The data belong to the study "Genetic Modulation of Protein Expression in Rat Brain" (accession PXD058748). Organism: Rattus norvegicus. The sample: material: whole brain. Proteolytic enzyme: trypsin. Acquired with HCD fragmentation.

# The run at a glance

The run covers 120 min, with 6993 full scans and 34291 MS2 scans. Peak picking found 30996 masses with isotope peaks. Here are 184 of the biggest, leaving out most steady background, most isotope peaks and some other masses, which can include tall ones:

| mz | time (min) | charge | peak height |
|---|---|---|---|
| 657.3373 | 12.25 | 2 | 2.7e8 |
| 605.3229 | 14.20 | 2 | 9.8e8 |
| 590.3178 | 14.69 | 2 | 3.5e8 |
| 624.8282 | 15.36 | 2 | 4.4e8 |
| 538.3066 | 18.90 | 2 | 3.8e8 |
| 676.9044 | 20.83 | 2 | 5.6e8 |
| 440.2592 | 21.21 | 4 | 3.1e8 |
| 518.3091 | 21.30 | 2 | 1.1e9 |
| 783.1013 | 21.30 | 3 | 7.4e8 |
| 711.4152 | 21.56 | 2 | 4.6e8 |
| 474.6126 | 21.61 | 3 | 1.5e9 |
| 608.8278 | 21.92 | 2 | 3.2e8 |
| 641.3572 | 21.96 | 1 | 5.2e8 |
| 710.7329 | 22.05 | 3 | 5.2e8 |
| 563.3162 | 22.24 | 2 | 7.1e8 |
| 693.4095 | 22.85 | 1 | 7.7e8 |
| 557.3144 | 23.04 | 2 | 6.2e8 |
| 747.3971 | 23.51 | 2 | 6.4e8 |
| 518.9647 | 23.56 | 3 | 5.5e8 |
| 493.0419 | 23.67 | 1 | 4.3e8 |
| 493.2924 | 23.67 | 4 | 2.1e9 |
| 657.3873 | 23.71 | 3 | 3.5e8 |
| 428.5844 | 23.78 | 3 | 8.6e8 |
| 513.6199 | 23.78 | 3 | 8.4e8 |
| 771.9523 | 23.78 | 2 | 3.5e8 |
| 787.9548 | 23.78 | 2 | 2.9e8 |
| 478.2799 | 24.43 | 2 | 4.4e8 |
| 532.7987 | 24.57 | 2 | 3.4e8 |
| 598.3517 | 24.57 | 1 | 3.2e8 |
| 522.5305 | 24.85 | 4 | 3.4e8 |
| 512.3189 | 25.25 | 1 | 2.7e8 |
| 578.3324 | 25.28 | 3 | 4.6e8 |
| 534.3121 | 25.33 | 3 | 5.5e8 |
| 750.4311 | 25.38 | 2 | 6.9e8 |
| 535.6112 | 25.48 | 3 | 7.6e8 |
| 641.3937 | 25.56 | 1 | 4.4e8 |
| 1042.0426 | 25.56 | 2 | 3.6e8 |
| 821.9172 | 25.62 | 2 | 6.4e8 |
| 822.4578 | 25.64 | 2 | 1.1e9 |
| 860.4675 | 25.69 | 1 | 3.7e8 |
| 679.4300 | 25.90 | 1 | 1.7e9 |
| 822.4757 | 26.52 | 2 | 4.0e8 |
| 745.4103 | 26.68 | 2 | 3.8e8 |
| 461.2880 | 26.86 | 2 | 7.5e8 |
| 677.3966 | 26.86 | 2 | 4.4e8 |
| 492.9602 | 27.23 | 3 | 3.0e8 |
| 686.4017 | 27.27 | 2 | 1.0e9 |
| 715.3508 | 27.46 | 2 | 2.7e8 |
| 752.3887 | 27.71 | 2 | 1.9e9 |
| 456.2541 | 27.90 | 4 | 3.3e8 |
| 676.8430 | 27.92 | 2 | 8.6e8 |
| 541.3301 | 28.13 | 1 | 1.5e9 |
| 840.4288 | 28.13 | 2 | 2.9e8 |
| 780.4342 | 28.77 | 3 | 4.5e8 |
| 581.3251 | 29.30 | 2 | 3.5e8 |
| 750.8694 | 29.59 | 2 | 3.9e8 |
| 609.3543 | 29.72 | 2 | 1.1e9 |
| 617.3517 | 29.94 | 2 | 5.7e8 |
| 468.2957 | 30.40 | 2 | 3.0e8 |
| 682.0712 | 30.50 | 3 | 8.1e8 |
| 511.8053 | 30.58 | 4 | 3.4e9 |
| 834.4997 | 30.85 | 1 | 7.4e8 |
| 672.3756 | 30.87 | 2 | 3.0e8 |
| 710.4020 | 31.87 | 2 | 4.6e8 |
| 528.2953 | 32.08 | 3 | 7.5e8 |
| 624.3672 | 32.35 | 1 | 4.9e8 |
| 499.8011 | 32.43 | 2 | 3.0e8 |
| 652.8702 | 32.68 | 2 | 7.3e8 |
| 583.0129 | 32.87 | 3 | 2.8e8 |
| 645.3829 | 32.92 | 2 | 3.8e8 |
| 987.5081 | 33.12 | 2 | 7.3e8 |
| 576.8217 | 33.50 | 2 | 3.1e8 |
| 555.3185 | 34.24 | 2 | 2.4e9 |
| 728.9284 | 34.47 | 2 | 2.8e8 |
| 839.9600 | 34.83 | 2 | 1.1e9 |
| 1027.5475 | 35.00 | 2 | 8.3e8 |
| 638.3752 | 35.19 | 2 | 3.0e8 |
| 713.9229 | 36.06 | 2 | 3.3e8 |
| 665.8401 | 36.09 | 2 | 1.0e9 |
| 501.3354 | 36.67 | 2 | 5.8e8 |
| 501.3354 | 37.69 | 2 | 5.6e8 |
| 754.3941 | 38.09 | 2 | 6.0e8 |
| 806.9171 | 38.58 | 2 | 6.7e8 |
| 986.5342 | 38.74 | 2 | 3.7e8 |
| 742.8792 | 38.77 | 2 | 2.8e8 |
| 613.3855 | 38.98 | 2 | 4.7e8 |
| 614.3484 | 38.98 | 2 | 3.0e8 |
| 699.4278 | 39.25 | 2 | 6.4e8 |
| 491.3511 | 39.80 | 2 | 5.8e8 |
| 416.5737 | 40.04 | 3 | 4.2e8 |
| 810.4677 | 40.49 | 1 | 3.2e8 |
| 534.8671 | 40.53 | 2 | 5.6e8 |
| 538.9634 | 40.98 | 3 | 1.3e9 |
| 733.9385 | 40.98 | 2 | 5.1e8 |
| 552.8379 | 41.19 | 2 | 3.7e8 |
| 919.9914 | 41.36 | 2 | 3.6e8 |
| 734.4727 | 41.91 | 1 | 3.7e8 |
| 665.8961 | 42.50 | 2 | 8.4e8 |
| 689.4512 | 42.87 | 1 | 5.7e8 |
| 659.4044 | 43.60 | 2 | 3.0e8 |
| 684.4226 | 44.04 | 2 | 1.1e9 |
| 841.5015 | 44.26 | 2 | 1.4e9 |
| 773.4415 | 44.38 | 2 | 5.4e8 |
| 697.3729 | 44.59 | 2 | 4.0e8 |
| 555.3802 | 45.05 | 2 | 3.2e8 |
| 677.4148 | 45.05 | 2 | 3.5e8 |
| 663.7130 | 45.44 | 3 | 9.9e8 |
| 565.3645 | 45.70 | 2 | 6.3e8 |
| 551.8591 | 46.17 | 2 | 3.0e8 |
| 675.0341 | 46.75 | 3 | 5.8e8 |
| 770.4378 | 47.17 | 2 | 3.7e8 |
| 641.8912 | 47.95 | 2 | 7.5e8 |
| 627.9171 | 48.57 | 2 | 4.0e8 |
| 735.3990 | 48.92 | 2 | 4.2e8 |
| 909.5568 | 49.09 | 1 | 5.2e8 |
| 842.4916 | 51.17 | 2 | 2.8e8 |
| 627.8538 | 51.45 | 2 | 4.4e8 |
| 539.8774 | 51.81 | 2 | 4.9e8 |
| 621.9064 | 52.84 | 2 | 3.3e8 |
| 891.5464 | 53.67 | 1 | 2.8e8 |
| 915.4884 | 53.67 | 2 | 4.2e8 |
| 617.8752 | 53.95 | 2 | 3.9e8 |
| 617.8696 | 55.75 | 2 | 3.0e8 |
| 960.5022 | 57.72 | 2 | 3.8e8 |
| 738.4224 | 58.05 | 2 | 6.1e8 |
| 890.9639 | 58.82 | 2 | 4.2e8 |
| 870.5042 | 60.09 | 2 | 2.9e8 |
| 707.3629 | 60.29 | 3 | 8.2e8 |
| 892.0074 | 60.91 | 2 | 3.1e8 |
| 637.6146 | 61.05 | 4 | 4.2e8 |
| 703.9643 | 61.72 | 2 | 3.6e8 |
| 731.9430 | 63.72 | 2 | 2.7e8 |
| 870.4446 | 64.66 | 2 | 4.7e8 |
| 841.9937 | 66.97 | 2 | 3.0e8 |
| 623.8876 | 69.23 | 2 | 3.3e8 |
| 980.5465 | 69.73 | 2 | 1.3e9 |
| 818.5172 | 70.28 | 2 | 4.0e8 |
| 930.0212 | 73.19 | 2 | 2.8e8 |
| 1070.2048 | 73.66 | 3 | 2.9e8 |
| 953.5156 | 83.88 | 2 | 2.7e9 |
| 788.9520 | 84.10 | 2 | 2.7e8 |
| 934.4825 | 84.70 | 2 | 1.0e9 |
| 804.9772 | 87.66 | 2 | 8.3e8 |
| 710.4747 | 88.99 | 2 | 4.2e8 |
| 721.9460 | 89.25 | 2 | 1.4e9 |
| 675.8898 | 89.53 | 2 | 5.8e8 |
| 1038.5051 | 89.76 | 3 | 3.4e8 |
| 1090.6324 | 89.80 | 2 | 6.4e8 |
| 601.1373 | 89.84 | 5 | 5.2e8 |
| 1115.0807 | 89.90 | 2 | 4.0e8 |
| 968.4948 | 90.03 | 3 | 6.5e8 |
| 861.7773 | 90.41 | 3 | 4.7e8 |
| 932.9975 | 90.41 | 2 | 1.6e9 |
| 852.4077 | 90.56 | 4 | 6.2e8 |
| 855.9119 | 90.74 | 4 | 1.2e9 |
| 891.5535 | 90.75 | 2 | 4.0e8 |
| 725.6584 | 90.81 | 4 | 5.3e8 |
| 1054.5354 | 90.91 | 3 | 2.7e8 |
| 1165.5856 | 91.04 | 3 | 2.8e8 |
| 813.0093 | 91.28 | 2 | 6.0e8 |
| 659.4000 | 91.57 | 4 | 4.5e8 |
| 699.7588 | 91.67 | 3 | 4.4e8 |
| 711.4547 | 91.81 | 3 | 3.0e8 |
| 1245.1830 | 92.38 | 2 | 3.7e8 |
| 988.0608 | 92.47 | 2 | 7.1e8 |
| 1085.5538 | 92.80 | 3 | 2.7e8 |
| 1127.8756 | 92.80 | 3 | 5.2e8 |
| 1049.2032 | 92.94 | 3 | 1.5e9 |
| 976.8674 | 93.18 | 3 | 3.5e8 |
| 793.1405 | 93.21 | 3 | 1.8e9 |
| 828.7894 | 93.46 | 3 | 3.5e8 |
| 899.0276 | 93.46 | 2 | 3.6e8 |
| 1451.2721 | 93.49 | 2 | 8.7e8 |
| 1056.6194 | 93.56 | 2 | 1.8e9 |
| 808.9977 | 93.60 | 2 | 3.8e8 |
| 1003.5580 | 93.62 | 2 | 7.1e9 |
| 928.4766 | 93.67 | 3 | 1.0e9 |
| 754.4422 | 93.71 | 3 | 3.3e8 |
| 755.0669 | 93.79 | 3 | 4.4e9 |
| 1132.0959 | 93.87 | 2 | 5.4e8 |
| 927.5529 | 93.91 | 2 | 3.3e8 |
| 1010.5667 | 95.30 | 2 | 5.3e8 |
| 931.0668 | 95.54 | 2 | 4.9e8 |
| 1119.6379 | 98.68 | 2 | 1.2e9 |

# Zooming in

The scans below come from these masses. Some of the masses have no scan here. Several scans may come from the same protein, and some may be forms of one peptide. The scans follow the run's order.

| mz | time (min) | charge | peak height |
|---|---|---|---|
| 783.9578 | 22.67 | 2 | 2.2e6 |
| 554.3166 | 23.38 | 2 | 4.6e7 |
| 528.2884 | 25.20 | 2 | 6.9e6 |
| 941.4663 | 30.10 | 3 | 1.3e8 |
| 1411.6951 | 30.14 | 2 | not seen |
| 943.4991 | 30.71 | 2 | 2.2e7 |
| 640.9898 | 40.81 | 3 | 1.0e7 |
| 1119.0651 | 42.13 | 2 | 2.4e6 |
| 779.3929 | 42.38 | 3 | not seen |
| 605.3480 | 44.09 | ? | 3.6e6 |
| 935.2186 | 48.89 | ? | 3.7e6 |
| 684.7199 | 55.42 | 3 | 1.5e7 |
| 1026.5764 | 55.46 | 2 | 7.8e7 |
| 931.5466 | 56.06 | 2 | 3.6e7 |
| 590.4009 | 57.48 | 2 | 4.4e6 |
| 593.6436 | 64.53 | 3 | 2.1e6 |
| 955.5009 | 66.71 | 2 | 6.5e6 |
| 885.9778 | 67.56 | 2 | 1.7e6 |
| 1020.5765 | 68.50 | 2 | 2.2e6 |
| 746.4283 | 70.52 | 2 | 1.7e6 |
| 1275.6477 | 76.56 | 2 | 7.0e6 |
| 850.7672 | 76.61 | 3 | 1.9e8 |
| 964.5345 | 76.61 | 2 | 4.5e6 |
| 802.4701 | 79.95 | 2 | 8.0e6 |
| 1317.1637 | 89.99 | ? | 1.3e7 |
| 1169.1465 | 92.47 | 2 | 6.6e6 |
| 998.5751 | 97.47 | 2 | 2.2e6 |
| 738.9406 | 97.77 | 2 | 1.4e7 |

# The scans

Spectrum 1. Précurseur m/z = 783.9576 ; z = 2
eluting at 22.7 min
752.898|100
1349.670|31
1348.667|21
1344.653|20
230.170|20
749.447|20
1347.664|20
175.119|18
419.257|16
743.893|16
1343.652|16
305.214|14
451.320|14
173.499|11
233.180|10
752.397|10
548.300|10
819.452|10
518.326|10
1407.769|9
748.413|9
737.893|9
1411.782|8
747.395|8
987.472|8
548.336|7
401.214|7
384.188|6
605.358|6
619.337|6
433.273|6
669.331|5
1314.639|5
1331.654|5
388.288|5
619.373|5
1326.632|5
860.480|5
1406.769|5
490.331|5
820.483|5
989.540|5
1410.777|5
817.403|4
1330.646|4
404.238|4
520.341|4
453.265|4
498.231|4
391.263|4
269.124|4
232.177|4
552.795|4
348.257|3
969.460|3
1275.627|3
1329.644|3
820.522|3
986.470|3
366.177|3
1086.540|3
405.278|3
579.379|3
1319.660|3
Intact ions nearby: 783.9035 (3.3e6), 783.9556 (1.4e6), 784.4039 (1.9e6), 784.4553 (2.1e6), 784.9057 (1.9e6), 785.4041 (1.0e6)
Best match: [TMTpro]-QDAQLQQK[TMTpro]
Probability: 0.90
Source protein: Golgin B1 (Golgb1, G3V6A8)
What each peak is: y1+ 451.320; y2+ 579.379; y4+ 820.522; b1+ 433.273; b2+ 548.300; b3+ 619.337; b4+ 747.395; b5+ 860.480; a1+ 405.278; intact tag 305.214

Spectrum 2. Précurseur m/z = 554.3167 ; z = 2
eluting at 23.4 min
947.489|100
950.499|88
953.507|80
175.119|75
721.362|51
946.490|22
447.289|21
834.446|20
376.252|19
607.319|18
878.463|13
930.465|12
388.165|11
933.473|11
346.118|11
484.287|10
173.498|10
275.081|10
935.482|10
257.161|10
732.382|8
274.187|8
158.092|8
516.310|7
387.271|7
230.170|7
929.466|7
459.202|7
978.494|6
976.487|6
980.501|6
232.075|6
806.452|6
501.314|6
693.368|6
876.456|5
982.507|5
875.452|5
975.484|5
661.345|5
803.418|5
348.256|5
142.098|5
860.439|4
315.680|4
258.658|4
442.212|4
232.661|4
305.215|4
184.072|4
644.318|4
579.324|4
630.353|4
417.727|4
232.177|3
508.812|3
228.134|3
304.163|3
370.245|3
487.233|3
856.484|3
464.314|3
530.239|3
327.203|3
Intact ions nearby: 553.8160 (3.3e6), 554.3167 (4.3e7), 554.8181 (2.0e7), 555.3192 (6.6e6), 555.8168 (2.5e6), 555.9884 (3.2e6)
Best match: [TMTpro]-AAC[Carbamidomethyl]NLVR
Probability: 0.99
Source protein: ATP-dependent 6-phosphofructokinase, platelet type (Pfkp, P47860)
What each peak is: y1+ 175.119; y2+ 274.187; y3+ 387.271; y4+ 501.314; y5+ 661.345; y6+ 732.382; b1+ 376.252; b2+ 447.289; b3+ 607.319; b4+ 721.362; b5+ 834.446; y1-NH3+ 158.092; y2-NH3+ 257.161; y3-NH3+ 370.245; y4-NH3+ 484.287; y5-NH3+ 644.318; a1+ 348.256; a3+ 579.324; a4+ 693.368; a5+ 806.452; int NLV 327.203; int AC[Carbamidomethyl]N 346.118; int C[Carbamidomethyl]NL 388.165; int AC[Carbamidomethyl]NL 459.202; int C[Carbamidomethyl]NLV 487.233; intact tag 305.215

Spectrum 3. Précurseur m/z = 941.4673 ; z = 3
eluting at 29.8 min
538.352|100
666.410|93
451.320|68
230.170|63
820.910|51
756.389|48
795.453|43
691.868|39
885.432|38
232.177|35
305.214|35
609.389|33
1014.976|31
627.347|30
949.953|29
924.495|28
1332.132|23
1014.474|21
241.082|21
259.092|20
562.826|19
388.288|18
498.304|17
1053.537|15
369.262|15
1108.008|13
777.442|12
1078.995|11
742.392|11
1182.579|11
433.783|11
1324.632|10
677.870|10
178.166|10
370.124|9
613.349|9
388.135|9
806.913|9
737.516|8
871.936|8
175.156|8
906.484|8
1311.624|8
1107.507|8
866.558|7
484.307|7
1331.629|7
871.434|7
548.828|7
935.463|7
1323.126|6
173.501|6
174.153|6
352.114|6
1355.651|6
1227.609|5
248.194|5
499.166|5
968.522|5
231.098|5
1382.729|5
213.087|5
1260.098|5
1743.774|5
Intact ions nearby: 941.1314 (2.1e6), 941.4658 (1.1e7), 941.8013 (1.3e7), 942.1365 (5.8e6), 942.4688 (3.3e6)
Best match: [TMTpro]-K[TMTpro]EEEEEEEEEEEGASK[TMTpro]
Probability: 0.99
Source protein: a variant or close relative of Alpha-internexin (Ina, P23565)
What each peak is: y1+ 451.320; y2+ 538.352; y3+ 609.389; y4+ 666.410; y5+ 795.453; y6+ 924.495; y7+ 1053.537; y8+ 1182.579; y9+ 1311.624; b1+ 737.516; b1++ 369.262; b2+ 866.558; b2++ 433.783; b3++ 498.304; b4++ 562.826; b5++ 627.347; b6+ 1382.729; b6++ 691.868; b7++ 756.389; b8++ 820.910; b9++ 885.432; b10++ 949.953; b11++ 1014.474; b12++ 1078.995; b13++ 1107.507; y5-H2O+ 777.442; y6-H2O+ 906.484; prec-H2O+++ 935.463; int EE-CO 231.098; int EE-H2O 241.082; int EE 259.092; int EEE-H2O 370.124; int EEE 388.135; intact tag 305.214; b11++ isotope 1014.976; b13++ isotope 1108.008

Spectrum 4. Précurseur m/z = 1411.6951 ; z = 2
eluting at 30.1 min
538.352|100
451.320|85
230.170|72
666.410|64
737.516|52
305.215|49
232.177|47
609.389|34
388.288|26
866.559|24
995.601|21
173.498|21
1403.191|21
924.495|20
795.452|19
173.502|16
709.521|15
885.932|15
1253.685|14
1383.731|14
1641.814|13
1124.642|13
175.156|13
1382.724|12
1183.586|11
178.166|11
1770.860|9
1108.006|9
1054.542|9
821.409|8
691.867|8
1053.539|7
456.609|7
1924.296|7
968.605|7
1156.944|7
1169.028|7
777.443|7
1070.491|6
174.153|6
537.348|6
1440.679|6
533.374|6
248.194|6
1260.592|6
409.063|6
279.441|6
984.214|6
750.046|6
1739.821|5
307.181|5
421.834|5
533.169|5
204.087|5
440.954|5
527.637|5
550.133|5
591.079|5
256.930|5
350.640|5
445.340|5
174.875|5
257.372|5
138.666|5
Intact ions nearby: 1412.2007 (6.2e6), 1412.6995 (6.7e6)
The same neutral mass as scan 3, at another charge and at about the same time. The peaks in common include scan 3's b6+, y1+, y2+, y3+, y4+, y5+, y6+ and y7+.
Best match: [TMTpro]-K[TMTpro]EEEEEEEEEEEGASK[TMTpro]
Probability: 0.99
Source protein: a variant or close relative of Alpha-internexin (Ina, P23565)
What each peak is: y1+ 451.320; y2+ 538.352; y3+ 609.389; y4+ 666.410; y5+ 795.452; y6+ 924.495; y7+ 1053.539; b1+ 737.516; b2+ 866.559; b3+ 995.601; b4+ 1124.642; b5+ 1253.685; b6+ 1382.724; y5-H2O+ 777.443; b12-NH3++ 1070.491; a1+ 709.521; prec-NH3++ 1403.191; intact tag 305.215; y7+ isotope 1054.542; b6+ isotope 1383.731

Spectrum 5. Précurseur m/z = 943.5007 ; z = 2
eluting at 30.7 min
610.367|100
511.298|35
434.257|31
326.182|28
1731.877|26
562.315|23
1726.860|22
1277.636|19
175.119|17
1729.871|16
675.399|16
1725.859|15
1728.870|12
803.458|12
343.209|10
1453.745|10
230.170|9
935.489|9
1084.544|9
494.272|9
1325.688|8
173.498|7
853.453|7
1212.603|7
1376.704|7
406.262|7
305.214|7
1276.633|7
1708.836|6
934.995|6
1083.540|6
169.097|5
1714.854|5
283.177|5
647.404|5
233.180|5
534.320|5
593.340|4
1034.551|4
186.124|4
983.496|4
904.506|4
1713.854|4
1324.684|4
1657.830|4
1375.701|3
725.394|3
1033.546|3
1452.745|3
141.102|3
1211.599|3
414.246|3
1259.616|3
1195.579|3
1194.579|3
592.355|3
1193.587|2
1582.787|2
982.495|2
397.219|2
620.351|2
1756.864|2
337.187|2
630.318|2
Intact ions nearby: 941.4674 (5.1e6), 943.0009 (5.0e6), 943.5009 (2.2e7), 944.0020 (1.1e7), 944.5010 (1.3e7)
Best match: [TMTpro]-EQLQTEQDVPAPAR
Probability: 0.99
Source protein: E3 ubiquitin-protein ligase RNF170 (Rnf170, A6IVZ0)
What each peak is: y1+ 175.119; y3+ 343.209; y4+ 414.246; y5+ 511.298; y6+ 610.367; y7+ 725.394; y8+ 853.453; y9+ 982.495; y10+ 1083.540; y11+ 1211.599; y12+ 1324.684; y13+ 1452.745; b1+ 434.257; b2+ 562.315; b3+ 675.399; b4+ 803.458; b5+ 904.506; b6+ 1033.546; b8+ 1276.633; b9+ 1375.701; y3-NH3+ 326.182; y4-NH3+ 397.219; y5-NH3+ 494.272; y6-NH3+ 593.340; y11-H2O+ 1193.587; y11-NH3+ 1194.579; b8-NH3+ 1259.616; a1+ 406.262; a2+ 534.320; a3+ 647.404; prec-NH3++ 934.995; int PA-CO 141.102; int PA 169.097; int PAPA 337.187; intact tag 305.214; y11-NH3+ isotope 1195.579

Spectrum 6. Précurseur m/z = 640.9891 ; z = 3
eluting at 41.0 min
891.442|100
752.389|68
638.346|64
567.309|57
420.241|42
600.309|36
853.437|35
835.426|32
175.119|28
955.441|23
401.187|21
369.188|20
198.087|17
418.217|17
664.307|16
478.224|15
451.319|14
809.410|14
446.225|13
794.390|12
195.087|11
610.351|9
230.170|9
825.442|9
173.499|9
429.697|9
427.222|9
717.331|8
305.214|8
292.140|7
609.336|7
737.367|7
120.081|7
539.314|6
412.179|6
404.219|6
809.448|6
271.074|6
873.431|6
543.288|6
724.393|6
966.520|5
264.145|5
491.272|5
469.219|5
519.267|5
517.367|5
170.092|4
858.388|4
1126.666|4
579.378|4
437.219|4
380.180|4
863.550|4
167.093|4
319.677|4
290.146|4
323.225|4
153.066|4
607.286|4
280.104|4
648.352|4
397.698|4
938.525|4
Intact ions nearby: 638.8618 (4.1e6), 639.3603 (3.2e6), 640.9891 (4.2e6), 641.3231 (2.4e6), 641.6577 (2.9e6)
Best match: [TMTpro]-DFANTIPGHGGIM[Oxidation]DR
Probability: 0.99
Source protein: Phosphatidate cytidylyltransferase 2 (Cds2, Q91XU8) (or a close relative)
What each peak is: y1+ 175.119; y2+ 290.146; y5+ 607.286; y6+ 664.307; y7++ 401.187; y8+ 858.388; y8++ 429.697; y9+ 955.441; y9++ 478.224; b1+ 420.241; b2+ 567.309; b3+ 638.346; b4+ 752.389; b5+ 853.437; b6+ 966.520; y5-CH4SO+ 543.288; y6-CH4SO+ 600.309; y7-CH4SO+ 737.367; y7-CH4SO++ 369.188; y8-CH4SO+ 794.390; y8-CH4SO++ 397.698; y9-CH4SO+ 891.442; y9-CH4SO++ 446.225; y9-H2O++ 469.219; b5-H2O+ 835.426; a2+ 539.314; a3+ 610.351; a4+ 724.393; a5+ 825.442; a6+ 938.525; int GH-CO 167.093; int GH 195.087; int PGH 292.140; int PGHGGI 519.267; imm(F) 120.081; intact tag 305.214

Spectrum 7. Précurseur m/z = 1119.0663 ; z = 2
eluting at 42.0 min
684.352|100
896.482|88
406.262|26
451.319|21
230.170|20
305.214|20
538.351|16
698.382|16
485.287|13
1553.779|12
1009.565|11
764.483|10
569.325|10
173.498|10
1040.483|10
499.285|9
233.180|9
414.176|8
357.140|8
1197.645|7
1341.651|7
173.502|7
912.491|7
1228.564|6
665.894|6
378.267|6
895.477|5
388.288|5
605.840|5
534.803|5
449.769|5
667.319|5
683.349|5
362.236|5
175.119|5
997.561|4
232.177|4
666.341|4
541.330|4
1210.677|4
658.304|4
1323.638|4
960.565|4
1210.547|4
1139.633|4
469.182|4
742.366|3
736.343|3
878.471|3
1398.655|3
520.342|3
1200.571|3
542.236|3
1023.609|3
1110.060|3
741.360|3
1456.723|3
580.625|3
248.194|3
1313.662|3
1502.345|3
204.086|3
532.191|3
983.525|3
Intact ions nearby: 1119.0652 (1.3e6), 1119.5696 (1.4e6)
Best match: [TMTpro]-TYDPSGDSTLPTC[Carbamidomethyl]SK[TMTpro]
Probability: 0.99
Source protein: Nucleolar protein 58 (Nop58, Q9QZ86)
What each peak is: y1+ 451.319; y2+ 538.351; y3+ 698.382; y5+ 896.482; y6+ 1009.565; y8+ 1197.645; y11+ 1456.723; y12+ 1553.779; b1+ 406.262; b2+ 569.325; b3+ 684.352; b7+ 1040.483; b9+ 1228.564; b10+ 1341.651; y2-H2O+ 520.342; y5-H2O+ 878.471; b3-H2O+ 666.341; b9-H2O+ 1210.547; b10-H2O+ 1323.638; a1+ 378.267; a2+ 541.330; a9+ 1200.571; prec-H2O++ 1110.060; int DPSG 357.140; intact tag 305.214

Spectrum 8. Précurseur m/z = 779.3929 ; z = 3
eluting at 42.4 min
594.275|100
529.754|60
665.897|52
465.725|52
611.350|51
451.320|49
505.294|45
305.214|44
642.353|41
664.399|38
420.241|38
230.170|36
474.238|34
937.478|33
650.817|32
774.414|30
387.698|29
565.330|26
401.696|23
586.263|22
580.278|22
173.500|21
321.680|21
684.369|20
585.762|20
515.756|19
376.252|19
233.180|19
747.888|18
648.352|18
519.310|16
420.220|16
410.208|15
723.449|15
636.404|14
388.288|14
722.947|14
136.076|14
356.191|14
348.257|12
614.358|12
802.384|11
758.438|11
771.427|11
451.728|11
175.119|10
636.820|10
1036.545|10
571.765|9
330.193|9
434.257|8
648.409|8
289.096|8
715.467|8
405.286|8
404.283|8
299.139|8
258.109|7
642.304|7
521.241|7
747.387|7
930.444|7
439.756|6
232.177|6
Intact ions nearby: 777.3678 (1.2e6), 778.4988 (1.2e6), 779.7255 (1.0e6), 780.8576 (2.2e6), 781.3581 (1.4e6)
Best match: [TMTpro]-AEHC[Carbamidomethyl]QQELVYYC[Carbamidomethyl]K[TMTpro]
Probability: 0.99
Source protein: Contactin associated protein family member 4 (Cntnap4, A0ABK0L7V6)
What each peak is: y1+ 451.320; y2+ 611.350; y3+ 774.414; y4+ 937.478; y5+ 1036.545; b1+ 376.252; b2+ 505.294; b3+ 642.353; b3++ 321.680; b4+ 802.384; b4++ 401.696; b5+ 930.444; b5++ 465.725; b6++ 529.754; b7++ 594.275; b8++ 650.817; b6-NH3++ 521.241; b7-NH3++ 585.762; b8-NH3++ 642.304; a1+ 348.257; a3+ 614.358; int QE 258.109; int C[Carbamidomethyl]Q 289.096; imm(Y) 136.076; intact tag 305.214; b7-NH3++ isotope 586.263

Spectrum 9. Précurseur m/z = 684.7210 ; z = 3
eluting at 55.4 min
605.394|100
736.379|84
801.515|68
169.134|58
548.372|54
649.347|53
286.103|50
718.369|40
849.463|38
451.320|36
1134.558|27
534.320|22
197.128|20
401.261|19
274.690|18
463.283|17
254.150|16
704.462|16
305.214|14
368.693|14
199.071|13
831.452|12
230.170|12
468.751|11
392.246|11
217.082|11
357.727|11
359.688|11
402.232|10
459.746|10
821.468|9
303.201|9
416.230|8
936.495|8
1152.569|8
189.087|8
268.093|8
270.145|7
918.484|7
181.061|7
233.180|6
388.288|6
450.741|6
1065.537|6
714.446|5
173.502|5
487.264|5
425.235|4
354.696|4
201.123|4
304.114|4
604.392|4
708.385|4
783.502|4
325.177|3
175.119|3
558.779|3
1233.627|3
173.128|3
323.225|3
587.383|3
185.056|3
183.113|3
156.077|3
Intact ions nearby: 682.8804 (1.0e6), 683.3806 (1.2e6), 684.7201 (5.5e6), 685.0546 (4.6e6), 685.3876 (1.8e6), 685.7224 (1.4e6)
Best match: [TMTpro]-SAADSISESVPVGPK[TMTpro]
Probability: 0.99
Source protein: Ubiquitin carboxyl-terminal hydrolase (Usp5, A6ILL7)
What each peak is: y1+ 451.320; y2+ 548.372; y2++ 274.690; y3+ 605.394; y3++ 303.201; y4+ 704.462; y5+ 801.515; y5++ 401.261; b1+ 392.246; b2+ 463.283; b3+ 534.320; b4+ 649.347; b5+ 736.379; b6+ 849.463; b7+ 936.495; b8+ 1065.537; b9+ 1152.569; y3-H2O+ 587.383; b5-H2O+ 718.369; b6-H2O+ 831.452; b7-H2O+ 918.484; b9-H2O+ 1134.558; b10-H2O+ 1233.627; a5+ 708.385; a6+ 821.468; int VP-CO 169.134; int SI-CO 173.128; int SI-H2O 183.113; int SE-CO 189.087; int VP 197.128; int SE-H2O 199.071; int SI 201.123; int SE 217.082; int PVG 254.150; int SES-H2O 286.103; int SES 304.114; intact tag 305.214

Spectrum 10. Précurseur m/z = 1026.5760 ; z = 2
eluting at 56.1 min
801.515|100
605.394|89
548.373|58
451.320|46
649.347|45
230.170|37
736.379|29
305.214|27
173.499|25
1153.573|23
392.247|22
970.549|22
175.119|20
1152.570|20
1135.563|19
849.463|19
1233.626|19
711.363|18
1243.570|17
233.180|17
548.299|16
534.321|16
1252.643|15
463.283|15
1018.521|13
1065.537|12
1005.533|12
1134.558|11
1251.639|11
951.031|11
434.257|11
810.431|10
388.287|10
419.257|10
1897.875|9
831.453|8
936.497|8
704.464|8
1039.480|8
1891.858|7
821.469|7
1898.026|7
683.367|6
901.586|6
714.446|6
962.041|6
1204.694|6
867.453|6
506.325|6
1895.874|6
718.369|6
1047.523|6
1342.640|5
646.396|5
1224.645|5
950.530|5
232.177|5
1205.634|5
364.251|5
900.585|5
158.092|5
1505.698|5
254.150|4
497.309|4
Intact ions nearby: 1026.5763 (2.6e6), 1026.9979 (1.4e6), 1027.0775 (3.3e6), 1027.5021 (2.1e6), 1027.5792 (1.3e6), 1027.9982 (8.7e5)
Same neutral mass as scan 9, in a different charge state. Recurring here: that scan's b7+, b8+, b9+, y1+, y2+, y3+, y4+ and y5+.
Best match: [TMTpro]-SAADSISESVPVGPK[TMTpro]
Probability: 0.99
Source protein: Ubiquitin carboxyl-terminal hydrolase (Usp5, A6ILL7)
What each peak is: y1+ 451.320; y2+ 548.373; y3+ 605.394; y4+ 704.464; y5+ 801.515; y6+ 900.585; b1+ 392.247; b2+ 463.283; b3+ 534.321; b4+ 649.347; b5+ 736.379; b6+ 849.463; b7+ 936.497; b8+ 1065.537; b9+ 1152.570; b10+ 1251.639; b5-H2O+ 718.369; b6-H2O+ 831.453; b8-H2O+ 1047.523; b9-H2O+ 1134.558; b10-H2O+ 1233.626; a1+ 364.251; a3+ 506.325; a6+ 821.469; int PVG 254.150; intact tag 305.214; b9+ isotope 1153.573; b10+ isotope 1252.643

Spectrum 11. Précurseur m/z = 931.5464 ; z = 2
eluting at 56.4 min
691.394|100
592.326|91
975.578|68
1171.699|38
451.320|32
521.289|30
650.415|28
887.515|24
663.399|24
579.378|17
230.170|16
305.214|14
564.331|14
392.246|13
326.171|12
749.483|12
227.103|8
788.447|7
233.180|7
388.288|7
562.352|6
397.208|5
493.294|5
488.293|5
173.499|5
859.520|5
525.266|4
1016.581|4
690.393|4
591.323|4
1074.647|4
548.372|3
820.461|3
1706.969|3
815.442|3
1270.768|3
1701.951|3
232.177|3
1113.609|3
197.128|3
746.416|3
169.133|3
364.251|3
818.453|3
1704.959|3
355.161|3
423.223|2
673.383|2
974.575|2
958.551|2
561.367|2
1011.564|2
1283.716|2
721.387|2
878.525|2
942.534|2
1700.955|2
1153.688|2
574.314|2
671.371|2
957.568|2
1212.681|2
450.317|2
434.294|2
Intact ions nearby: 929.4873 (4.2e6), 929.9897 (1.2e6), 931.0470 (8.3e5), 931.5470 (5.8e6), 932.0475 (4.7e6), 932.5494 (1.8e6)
Best match: [TMTpro]-SEAVPVPEVAQK[TMTpro]
Probability: 0.99
Source protein: Neurabin-1 (Ppp1r9a, O35867)
What each peak is: y1+ 451.320; y2+ 579.378; y3+ 650.415; y4+ 749.483; y5+ 878.525; y6+ 975.578; y6++ 488.293; y7+ 1074.647; y8+ 1171.699; y9+ 1270.768; b1+ 392.246; b2+ 521.289; b3+ 592.326; b4+ 691.394; b5+ 788.447; b6+ 887.515; b8+ 1113.609; b9+ 1212.681; b10+ 1283.716; y1-NH3+ 434.294; y2-H2O+ 561.367; y2-NH3+ 562.352; y6-H2O+ 957.568; y6-NH3+ 958.551; y8-H2O+ 1153.688; b3-H2O+ 574.314; b4-H2O+ 673.383; a1+ 364.251; a2+ 493.294; a3+ 564.331; a4+ 663.399; a6+ 859.520; int VP-CO 169.133; int VP 197.128; int PE 227.103; int VPE 326.171; int EAVP 397.208; int PVPE 423.223; int PEVAQ 525.266; intact tag 305.214

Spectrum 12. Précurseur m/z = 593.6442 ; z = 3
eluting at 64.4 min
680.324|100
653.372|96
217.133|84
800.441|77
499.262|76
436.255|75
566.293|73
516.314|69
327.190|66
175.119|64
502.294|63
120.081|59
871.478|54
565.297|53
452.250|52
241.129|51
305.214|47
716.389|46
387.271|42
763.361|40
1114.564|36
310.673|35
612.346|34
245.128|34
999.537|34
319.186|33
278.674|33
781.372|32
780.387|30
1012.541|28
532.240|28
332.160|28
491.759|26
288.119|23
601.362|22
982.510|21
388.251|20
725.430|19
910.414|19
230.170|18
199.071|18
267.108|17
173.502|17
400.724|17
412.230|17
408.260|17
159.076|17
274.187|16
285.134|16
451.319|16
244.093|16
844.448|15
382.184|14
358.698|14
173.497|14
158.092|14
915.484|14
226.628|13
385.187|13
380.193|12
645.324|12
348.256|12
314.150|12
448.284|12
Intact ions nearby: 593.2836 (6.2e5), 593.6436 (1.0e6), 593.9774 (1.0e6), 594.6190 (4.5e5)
Best match: [TMTpro]-M[Oxidation]NVDQAFHELVR
Probability: 0.99
Source protein: RCG40097 (Rras2, F7ESH4)
What each peak is: y1+ 175.119; y2+ 274.187; y3+ 387.271; y4+ 516.314; y5+ 653.372; y5++ 327.190; y6+ 800.441; y6++ 400.724; y7+ 871.478; y8+ 999.537; y9+ 1114.564; b1+ 452.250; b2+ 566.293; b4+ 780.387; y1-NH3+ 158.092; y8-NH3+ 982.510; y8-NH3++ 491.759; b2-CH4SO+ 502.294; b3-CH4SO+ 601.362; b4-CH4SO+ 716.389; b4-NH3+ 763.361; b5-CH4SO+ 844.448; b6-CH4SO+ 915.484; int DQ 244.093; int HE 267.108; int FH 285.134; int HEL 380.193; imm(F) 120.081; intact tag 305.214

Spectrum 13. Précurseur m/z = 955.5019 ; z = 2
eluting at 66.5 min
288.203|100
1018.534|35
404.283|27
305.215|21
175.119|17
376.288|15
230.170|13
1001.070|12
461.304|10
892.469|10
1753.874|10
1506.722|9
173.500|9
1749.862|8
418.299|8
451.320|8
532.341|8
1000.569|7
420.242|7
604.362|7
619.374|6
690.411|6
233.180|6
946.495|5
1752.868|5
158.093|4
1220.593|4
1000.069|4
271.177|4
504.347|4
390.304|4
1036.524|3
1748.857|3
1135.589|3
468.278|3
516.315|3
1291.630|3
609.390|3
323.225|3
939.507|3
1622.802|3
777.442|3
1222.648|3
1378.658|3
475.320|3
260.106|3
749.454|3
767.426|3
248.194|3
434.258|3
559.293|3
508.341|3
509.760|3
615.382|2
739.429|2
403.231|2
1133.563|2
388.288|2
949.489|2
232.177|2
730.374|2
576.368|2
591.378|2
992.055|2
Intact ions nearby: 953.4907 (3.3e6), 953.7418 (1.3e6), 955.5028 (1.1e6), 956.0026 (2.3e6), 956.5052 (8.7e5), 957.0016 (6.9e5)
Best match: [TMTpro]-VGASASDGSVC[Carbamidomethyl]VLDLR
Probability: 0.99
Source protein: TBL1X/Y related 1 (Tbl1x, A0A0G2JY80)
What each peak is: y1+ 175.119; y2+ 288.203; y3+ 403.231; y4+ 516.315; y5+ 615.382; y9+ 1018.534; y10+ 1133.563; y11+ 1220.593; y12+ 1291.630; y13+ 1378.658; y15+ 1506.722; b1+ 404.283; b2+ 461.304; b3+ 532.341; b4+ 619.374; b5+ 690.411; b6+ 777.442; b7+ 892.469; b8+ 949.489; b9+ 1036.524; b10+ 1135.589; b14+ 1622.802; y1-NH3+ 158.093; y2-NH3+ 271.177; a1+ 376.288; a3+ 504.347; a4+ 591.378; prec-H2O++ 946.495; int VC[Carbamidomethyl] 260.106; intact tag 305.215

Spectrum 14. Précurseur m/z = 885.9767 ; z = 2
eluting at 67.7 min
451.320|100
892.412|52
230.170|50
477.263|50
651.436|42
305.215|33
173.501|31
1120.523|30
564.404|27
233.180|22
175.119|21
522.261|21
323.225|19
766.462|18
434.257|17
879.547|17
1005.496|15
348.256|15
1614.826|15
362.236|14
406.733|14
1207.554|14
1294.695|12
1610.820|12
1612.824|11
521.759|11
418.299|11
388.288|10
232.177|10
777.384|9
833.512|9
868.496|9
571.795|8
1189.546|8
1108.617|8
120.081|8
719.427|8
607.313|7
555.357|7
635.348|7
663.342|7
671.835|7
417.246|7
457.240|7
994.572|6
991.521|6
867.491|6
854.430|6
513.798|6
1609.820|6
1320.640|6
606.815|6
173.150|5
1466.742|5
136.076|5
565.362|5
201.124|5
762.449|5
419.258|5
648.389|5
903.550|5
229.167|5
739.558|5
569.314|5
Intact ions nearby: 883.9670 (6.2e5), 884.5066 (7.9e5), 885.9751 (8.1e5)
Best match: [TMTpro]-GDWNDIDSIK[TMTpro]
Probability: 0.99
Source protein: Polypeptide N-acetylgalactosaminyltransferase (Galnt2, D3ZFD2)
What each peak is: y1+ 451.320; y2+ 564.404; y3+ 651.436; y4+ 766.462; y5+ 879.547; y6+ 994.572; y7+ 1108.617; y8+ 1294.695; b1+ 362.236; b2+ 477.263; b3+ 663.342; b4+ 777.384; b5+ 892.412; b6+ 1005.496; b7+ 1120.523; b8+ 1207.554; b9+ 1320.640; b8-H2O+ 1189.546; a3+ 635.348; int SI 201.124; intact tag 305.215

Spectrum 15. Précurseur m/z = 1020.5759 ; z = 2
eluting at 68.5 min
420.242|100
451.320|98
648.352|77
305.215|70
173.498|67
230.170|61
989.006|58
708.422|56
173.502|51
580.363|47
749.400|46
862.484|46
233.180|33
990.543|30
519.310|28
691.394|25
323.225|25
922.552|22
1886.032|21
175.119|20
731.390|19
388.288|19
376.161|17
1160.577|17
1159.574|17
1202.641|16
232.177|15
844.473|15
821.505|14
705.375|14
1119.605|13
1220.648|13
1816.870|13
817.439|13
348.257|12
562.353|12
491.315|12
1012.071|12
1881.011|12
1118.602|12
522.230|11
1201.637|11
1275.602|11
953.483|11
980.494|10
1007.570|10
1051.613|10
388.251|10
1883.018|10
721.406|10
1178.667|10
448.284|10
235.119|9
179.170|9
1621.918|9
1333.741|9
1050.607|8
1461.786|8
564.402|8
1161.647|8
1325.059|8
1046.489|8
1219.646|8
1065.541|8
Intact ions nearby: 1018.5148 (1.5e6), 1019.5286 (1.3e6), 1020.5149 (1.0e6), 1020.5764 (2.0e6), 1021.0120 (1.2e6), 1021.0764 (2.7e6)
Best match: [TMTpro]-DVETLQQTIQEK[TMTpro]
Probability: 0.99
Source protein: Golgin B1 (Golgb1, G3V6A8)
What each peak is: y1+ 451.320; y2+ 580.363; y3+ 708.422; y4+ 821.505; y5+ 922.552; y6+ 1050.607; y7+ 1178.667; b1+ 420.242; b2+ 519.310; b3+ 648.352; b4+ 749.400; b5+ 862.484; b6+ 990.543; b7+ 1118.602; b8+ 1219.646; y2-H2O+ 562.353; y3-NH3+ 691.394; y7-NH3+ 1161.647; b4-H2O+ 731.390; b5-H2O+ 844.473; b8-H2O+ 1201.637; a2+ 491.315; a4+ 721.406; prec-NH3++ 1012.071; intact tag 305.215; y6+ isotope 1051.613; b7+ isotope 1119.605; b8-H2O+ isotope 1202.641

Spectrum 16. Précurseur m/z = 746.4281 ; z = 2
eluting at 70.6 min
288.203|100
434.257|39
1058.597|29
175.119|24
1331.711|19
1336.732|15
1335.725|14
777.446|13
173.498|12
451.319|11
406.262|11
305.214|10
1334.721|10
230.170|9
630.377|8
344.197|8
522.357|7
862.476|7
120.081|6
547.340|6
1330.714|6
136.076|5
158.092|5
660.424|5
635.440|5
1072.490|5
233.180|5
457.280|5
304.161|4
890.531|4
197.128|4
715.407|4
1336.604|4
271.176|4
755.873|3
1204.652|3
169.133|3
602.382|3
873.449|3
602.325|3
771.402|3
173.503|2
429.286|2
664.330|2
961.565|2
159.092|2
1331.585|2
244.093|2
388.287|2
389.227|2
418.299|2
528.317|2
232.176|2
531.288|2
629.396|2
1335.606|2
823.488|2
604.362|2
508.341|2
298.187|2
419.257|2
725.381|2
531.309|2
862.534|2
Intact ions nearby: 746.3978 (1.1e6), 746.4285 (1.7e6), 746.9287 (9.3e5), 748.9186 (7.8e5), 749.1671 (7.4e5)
Best match: [TMTpro]-EPVFIAAGDIR
Probability: 0.99
Source protein: Phosphatidylinositol 4-kinase beta (Pi4kb, O08561)
What each peak is: y1+ 175.119; y2+ 288.203; y5+ 531.288; y6+ 602.325; y7+ 715.407; y8+ 862.476; y10+ 1058.597; b1+ 434.257; b2+ 531.309; b3+ 630.377; b4+ 777.446; b5+ 890.531; b6+ 961.565; b9+ 1204.652; y1-NH3+ 158.092; y2-NH3+ 271.176; a1+ 406.262; a3+ 602.382; a5+ 862.534; int PV-CO 169.133; int PV 197.128; int AGD 244.093; int PVF 344.197; int PVFI 457.280; int PVFIA 528.317; imm(F) 120.081; intact tag 305.214

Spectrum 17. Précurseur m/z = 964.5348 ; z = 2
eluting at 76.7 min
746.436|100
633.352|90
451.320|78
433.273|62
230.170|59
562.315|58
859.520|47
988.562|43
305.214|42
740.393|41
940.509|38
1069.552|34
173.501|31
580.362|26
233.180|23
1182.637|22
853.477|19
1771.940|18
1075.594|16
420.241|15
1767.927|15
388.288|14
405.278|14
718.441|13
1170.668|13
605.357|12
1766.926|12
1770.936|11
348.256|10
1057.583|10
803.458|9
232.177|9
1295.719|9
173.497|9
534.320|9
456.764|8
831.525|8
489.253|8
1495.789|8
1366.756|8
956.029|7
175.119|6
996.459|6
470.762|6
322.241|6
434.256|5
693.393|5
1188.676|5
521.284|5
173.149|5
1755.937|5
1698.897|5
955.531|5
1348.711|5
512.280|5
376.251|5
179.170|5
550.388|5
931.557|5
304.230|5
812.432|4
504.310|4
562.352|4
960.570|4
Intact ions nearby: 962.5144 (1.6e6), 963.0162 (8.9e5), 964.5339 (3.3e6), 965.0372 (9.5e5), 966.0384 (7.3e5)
Best match: [TMTpro]-QEALIESLC[Carbamidomethyl]EK[TMTpro]
Probability: 0.99
Source protein: Eukaryotic translation initiation factor 3 subunit M (Eif3m, A6HNV6)
What each peak is: y1+ 451.320; y2+ 580.362; y3+ 740.393; y4+ 853.477; y5+ 940.509; y5++ 470.762; y6+ 1069.552; y7+ 1182.637; y8+ 1295.719; y9+ 1366.756; y10+ 1495.789; b1+ 433.273; b2+ 562.315; b3+ 633.352; b4+ 746.436; b5+ 859.520; b6+ 988.562; b7+ 1075.594; b8+ 1188.676; b9+ 1348.711; y2-H2O+ 562.352; b7-H2O+ 1057.583; b8-H2O+ 1170.668; a1+ 405.278; a2+ 534.320; a3+ 605.357; a4+ 718.441; a5+ 831.525; a6+ 960.570; prec-H2O++ 955.531; prec-NH3++ 956.029; intact tag 305.214

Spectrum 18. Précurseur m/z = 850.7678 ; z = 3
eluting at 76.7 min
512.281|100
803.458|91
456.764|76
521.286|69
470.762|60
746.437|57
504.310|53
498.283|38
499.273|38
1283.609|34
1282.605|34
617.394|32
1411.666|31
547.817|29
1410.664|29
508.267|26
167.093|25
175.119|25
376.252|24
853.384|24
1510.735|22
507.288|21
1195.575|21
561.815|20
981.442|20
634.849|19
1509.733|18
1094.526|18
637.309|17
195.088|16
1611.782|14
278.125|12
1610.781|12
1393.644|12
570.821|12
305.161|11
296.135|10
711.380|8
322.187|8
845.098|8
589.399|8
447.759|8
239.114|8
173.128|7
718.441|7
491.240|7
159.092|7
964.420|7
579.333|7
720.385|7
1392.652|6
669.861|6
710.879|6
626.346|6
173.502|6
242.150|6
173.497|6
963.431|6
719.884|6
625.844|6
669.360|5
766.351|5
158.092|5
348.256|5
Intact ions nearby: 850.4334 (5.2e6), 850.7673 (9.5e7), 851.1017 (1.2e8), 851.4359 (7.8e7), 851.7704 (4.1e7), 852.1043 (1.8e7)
Best match: [TMTpro]-AQLEGHTVQSTLQSEEWFR
Probability: 0.99
Source protein: Neurofilament heavy polypeptide (Nefh, P16884)
What each peak is: y1+ 175.119; y2+ 322.187; y3+ 508.267; y4+ 637.309; y5+ 766.351; y6+ 853.384; y7+ 981.442; y8+ 1094.526; y9+ 1195.575; y10+ 1282.605; y11+ 1410.664; y12+ 1509.733; y13+ 1610.781; b1+ 376.252; b2+ 504.310; b3+ 617.394; b4+ 746.437; b5+ 803.458; b6++ 470.762; b7++ 521.286; b8++ 570.821; b9++ 634.849; y1-NH3+ 158.092; y2-NH3+ 305.161; y3-NH3+ 491.240; y7-H2O+ 963.431; y7-NH3+ 964.420; y11-H2O+ 1392.652; y11-NH3+ 1393.644; b7-H2O++ 512.281; b8-H2O++ 561.815; b9-H2O++ 625.844; b10-H2O++ 669.360; b11-H2O++ 719.884; a1+ 348.256; a3+ 589.399; a4+ 718.441; prec-NH3+++ 845.098; int GH-CO 167.093; int GH 195.088; int HT 239.114; int QL 242.150; int GHT-H2O 278.125; int GHT 296.135; imm(W) 159.092; b9-H2O++ isotope 626.346; b10-H2O++ isotope 669.861; b11-H2O++ isotope 720.385; y10+ isotope 1283.609; y11+ isotope 1411.666; y12+ isotope 1510.735; y13+ isotope 1611.782

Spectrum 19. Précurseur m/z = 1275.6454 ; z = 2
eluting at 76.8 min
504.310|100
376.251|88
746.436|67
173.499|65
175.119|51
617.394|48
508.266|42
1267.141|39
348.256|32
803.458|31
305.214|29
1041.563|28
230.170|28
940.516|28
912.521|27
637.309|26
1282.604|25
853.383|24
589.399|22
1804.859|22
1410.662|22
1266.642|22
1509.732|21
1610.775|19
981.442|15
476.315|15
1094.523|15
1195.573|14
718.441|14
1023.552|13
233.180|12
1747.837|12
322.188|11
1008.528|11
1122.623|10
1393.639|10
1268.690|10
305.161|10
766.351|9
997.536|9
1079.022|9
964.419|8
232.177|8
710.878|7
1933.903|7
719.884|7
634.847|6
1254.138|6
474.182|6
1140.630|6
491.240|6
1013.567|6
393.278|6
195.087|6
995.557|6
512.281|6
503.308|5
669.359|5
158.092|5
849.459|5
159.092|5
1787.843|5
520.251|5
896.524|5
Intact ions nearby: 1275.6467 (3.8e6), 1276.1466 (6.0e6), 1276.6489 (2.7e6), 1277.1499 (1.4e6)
Same neutral mass as scan 18, at another charge and at about the same time. The peaks in common include that scan's y6+, y7+, y8+, y9+, y10+, y11+, y12+ and y13+.
Best match: [TMTpro]-AQLEGHTVQSTLQSEEWFR
Probability: 0.99
Source protein: Neurofilament heavy polypeptide (Nefh, P16884)
What each peak is: y1+ 175.119; y2+ 322.188; y3+ 508.266; y4+ 637.309; y5+ 766.351; y6+ 853.383; y7+ 981.442; y8+ 1094.523; y9+ 1195.573; y10+ 1282.604; y11+ 1410.662; y12+ 1509.732; y13+ 1610.775; y14+ 1747.837; y15+ 1804.859; y16+ 1933.903; b1+ 376.251; b2+ 504.310; b3+ 617.394; b4+ 746.436; b5+ 803.458; b6+ 940.516; b7+ 1041.563; b8+ 1140.630; b9+ 1268.690; b9++ 634.847; b13++ 849.459; y1-NH3+ 158.092; y2-NH3+ 305.161; y3-NH3+ 491.240; y7-NH3+ 964.419; y11-NH3+ 1393.639; y15-NH3+ 1787.843; y18-H2O++ 1079.022; b7-H2O+ 1023.552; b8-H2O+ 1122.623; b10-H2O++ 669.359; b11-H2O++ 719.884; a1+ 348.256; a2+ 476.315; a3+ 589.399; a4+ 718.441; a6+ 912.521; a7+ 1013.567; prec-H2O++ 1266.642; prec-NH3++ 1267.141; int GH 195.087; int QSEE 474.182; imm(W) 159.092; intact tag 305.214

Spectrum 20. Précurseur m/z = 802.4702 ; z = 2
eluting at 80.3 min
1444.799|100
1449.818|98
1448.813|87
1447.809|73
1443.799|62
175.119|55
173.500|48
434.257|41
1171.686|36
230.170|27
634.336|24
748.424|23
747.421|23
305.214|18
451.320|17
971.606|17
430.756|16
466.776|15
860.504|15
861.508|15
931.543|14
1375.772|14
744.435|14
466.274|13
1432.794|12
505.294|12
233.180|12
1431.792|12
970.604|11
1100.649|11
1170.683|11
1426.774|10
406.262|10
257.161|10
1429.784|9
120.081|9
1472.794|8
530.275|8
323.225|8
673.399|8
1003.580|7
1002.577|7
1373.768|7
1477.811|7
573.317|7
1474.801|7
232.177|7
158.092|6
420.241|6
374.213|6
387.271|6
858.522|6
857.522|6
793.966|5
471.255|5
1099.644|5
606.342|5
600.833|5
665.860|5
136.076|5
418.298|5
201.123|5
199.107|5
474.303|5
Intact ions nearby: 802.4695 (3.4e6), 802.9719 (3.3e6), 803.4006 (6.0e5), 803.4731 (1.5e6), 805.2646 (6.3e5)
Best match: [TMTpro]-EAELLAAQSLVR
Probability: 0.99
Source protein: Huntingtin-interacting protein 1-related protein (Hip1r, Q99PW9)
What each peak is: y1+ 175.119; y3+ 387.271; y4+ 474.303; y6+ 673.399; y7+ 744.435; y8+ 857.522; y9+ 970.604; y10+ 1099.644; y11+ 1170.683; b1+ 434.257; b2+ 505.294; b3+ 634.336; b4+ 747.421; b5+ 860.504; b6+ 931.543; b7+ 1002.577; y1-NH3+ 158.092; y2-NH3+ 257.161; a1+ 406.262; a3+ 606.342; intact tag 305.214; y8+ isotope 858.522; b5+ isotope 861.508; b7+ isotope 1003.580

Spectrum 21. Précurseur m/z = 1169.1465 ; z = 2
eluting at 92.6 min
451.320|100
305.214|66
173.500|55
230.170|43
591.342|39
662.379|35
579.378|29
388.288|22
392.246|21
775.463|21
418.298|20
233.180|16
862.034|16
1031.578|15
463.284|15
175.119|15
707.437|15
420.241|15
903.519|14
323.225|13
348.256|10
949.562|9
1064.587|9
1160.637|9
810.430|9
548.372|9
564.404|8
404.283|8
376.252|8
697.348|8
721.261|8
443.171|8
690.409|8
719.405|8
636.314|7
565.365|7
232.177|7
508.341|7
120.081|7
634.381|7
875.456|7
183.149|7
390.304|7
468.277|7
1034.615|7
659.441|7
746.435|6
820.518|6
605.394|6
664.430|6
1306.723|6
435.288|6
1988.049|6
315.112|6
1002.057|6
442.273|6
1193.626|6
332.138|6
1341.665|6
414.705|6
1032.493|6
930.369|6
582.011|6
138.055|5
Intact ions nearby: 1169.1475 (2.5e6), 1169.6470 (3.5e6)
Best match: [TMTpro]-SAQALQQLEDELQQK[TMTpro]
Probability: 0.99
Source protein: Golgin B1 (Golgb1, G3V6A8)
What each peak is: y1+ 451.320; y2+ 579.378; y3+ 707.437; y4+ 820.518; y5+ 949.562; y6+ 1064.587; y7+ 1193.626; y8+ 1306.723; b1+ 392.246; b2+ 463.284; b3+ 591.342; b4+ 662.379; b5+ 775.463; b6+ 903.519; b7+ 1031.578; y3-NH3+ 690.409; a2+ 435.288; a4+ 634.381; prec-NH3++ 1160.637; intact tag 305.214

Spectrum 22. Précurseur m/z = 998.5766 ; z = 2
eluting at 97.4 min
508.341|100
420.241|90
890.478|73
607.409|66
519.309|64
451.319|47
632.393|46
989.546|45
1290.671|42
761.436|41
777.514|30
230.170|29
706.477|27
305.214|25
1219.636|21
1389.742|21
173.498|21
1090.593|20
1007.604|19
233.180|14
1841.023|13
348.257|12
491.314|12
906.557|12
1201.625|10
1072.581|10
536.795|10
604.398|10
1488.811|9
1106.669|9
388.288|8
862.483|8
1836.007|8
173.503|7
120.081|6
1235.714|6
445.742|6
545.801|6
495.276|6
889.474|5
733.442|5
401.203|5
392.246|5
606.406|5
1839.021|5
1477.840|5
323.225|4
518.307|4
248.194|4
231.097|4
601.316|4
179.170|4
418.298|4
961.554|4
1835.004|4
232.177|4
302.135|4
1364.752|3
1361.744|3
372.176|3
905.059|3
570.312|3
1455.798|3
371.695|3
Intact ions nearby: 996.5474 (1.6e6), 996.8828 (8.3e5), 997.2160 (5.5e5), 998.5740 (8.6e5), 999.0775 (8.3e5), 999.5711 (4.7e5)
Best match: [TMTpro]-DVIEEVTEAVVGK[TMTpro]
Probability: 0.99
Source protein: Golgin B1 (Golgb1, G3V6A8)
What each peak is: y1+ 451.319; y2+ 508.341; y3+ 607.409; y4+ 706.477; y5+ 777.514; y6+ 906.557; y7+ 1007.604; y8+ 1106.669; y9+ 1235.714; y10+ 1364.752; y11+ 1477.840; b1+ 420.241; b2+ 519.309; b3+ 632.393; b4+ 761.436; b5+ 890.478; b6+ 989.546; b7+ 1090.593; b8+ 1219.636; b9+ 1290.671; b10+ 1389.742; b11+ 1488.811; b7-H2O+ 1072.581; b8-H2O+ 1201.625; a1+ 392.246; a2+ 491.314; a3+ 604.398; a4+ 733.442; a5+ 862.483; a6+ 961.554; a10+ 1361.744; int TE 231.097; int TEA 302.135; int IEE 372.176; int VTEA 401.203; intact tag 305.214

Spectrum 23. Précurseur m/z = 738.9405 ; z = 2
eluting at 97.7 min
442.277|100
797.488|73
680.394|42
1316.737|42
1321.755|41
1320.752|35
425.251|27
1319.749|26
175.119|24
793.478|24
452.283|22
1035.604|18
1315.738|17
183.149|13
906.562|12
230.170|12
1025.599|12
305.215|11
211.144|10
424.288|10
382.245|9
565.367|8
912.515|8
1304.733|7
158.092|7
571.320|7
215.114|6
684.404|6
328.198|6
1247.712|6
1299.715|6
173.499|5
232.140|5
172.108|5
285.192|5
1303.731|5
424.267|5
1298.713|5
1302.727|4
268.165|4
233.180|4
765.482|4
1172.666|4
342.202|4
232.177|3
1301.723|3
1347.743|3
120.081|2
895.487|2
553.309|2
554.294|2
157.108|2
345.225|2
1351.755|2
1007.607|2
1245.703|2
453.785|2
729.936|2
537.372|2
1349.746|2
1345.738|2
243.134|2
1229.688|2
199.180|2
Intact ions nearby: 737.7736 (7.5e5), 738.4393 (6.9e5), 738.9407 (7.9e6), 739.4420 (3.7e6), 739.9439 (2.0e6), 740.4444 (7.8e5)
Best match: [TMTpro]-FLDLLEPLGR
Probability: 0.99
Source protein: Spectrin beta chain (LOC314251, A6HCB4)
What each peak is: y1+ 175.119; y2+ 232.140; y3+ 345.225; y4+ 442.277; y5+ 571.320; y6+ 684.404; y7+ 797.488; y8+ 912.515; y9+ 1025.599; b1+ 452.283; b2+ 565.367; b3+ 680.394; b4+ 793.478; b5+ 906.562; b6+ 1035.604; y1-H2O+ 157.108; y1-NH3+ 158.092; y2-NH3+ 215.114; y3-NH3+ 328.198; y4-H2O+ 424.267; y4-NH3+ 425.251; y5-H2O+ 553.309; y5-NH3+ 554.294; y8-NH3+ 895.487; a1+ 424.288; a2+ 537.372; a4+ 765.482; a6+ 1007.607; prec-H2O++ 729.936; int PL-CO 183.149; int PL 211.144; int LE 243.134; int PLG 268.165; int LDL 342.202; imm(F) 120.081; intact tag 305.215

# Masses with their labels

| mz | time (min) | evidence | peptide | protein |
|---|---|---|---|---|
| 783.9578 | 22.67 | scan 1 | [TMTpro]-QDAQLQQK[TMTpro] | Golgb1 |
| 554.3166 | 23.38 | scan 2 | [TMTpro]-AAC[Carbamidomethyl]NLVR | Pfkp |
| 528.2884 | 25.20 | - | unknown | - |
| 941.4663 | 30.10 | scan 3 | [TMTpro]-K[TMTpro]EEEEEEEEEEEGASK[TMTpro] | a variant or close relative of Ina |
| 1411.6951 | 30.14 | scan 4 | [TMTpro]-K[TMTpro]EEEEEEEEEEEGASK[TMTpro] | a variant or close relative of Ina |
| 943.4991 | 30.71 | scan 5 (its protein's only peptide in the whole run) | [TMTpro]-EQLQTEQDVPAPAR | Rnf170 (rests on one peptide) |
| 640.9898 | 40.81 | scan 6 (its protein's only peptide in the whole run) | [TMTpro]-DFANTIPGHGGIM[Oxidation]DR | Cds2 (or a close relative) (rests on one peptide) |
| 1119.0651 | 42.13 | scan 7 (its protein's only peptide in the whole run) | [TMTpro]-TYDPSGDSTLPTC[Carbamidomethyl]SK[TMTpro] | Nop58 (rests on one peptide) |
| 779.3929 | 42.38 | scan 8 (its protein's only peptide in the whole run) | [TMTpro]-AEHC[Carbamidomethyl]QQELVYYC[Carbamidomethyl]K[TMTpro] | Cntnap4 (rests on one peptide) |
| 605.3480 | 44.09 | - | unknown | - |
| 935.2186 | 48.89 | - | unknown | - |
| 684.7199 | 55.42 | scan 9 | [TMTpro]-SAADSISESVPVGPK[TMTpro] | Usp5 |
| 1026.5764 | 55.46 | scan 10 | [TMTpro]-SAADSISESVPVGPK[TMTpro] | Usp5 |
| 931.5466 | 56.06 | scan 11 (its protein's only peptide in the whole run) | [TMTpro]-SEAVPVPEVAQK[TMTpro] | Ppp1r9a (rests on one peptide) |
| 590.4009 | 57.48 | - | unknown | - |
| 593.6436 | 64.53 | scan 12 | [TMTpro]-M[Oxidation]NVDQAFHELVR | Rras2 |
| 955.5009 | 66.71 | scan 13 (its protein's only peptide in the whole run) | [TMTpro]-VGASASDGSVC[Carbamidomethyl]VLDLR | Tbl1x (rests on one peptide) |
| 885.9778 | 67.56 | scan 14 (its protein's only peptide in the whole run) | [TMTpro]-GDWNDIDSIK[TMTpro] | Galnt2 (rests on one peptide) |
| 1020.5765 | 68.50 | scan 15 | [TMTpro]-DVETLQQTIQEK[TMTpro] | Golgb1 |
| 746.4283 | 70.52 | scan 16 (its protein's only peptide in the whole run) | [TMTpro]-EPVFIAAGDIR | Pi4kb (rests on one peptide) |
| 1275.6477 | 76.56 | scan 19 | [TMTpro]-AQLEGHTVQSTLQSEEWFR | Nefh |
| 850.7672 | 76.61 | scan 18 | [TMTpro]-AQLEGHTVQSTLQSEEWFR | Nefh |
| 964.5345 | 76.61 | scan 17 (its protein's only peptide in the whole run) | [TMTpro]-QEALIESLC[Carbamidomethyl]EK[TMTpro] | Eif3m (rests on one peptide) |
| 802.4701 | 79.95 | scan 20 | [TMTpro]-EAELLAAQSLVR | Hip1r |
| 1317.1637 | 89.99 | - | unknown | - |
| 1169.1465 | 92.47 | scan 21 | [TMTpro]-SAQALQQLEDELQQK[TMTpro] | Golgb1 |
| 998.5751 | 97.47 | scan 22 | [TMTpro]-DVIEEVTEAVVGK[TMTpro] | Golgb1 |
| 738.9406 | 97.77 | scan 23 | [TMTpro]-FLDLLEPLGR | Spectrin beta chain (A6HCB4) |

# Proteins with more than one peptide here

- Scans 1, 15, 21 and 22: 4 peptides of Golgin B1 (Golgb1, G3V6A8). These scans cover residues 70-77, 415-429, 880-891 and 1761-1773 of its 3228 residues.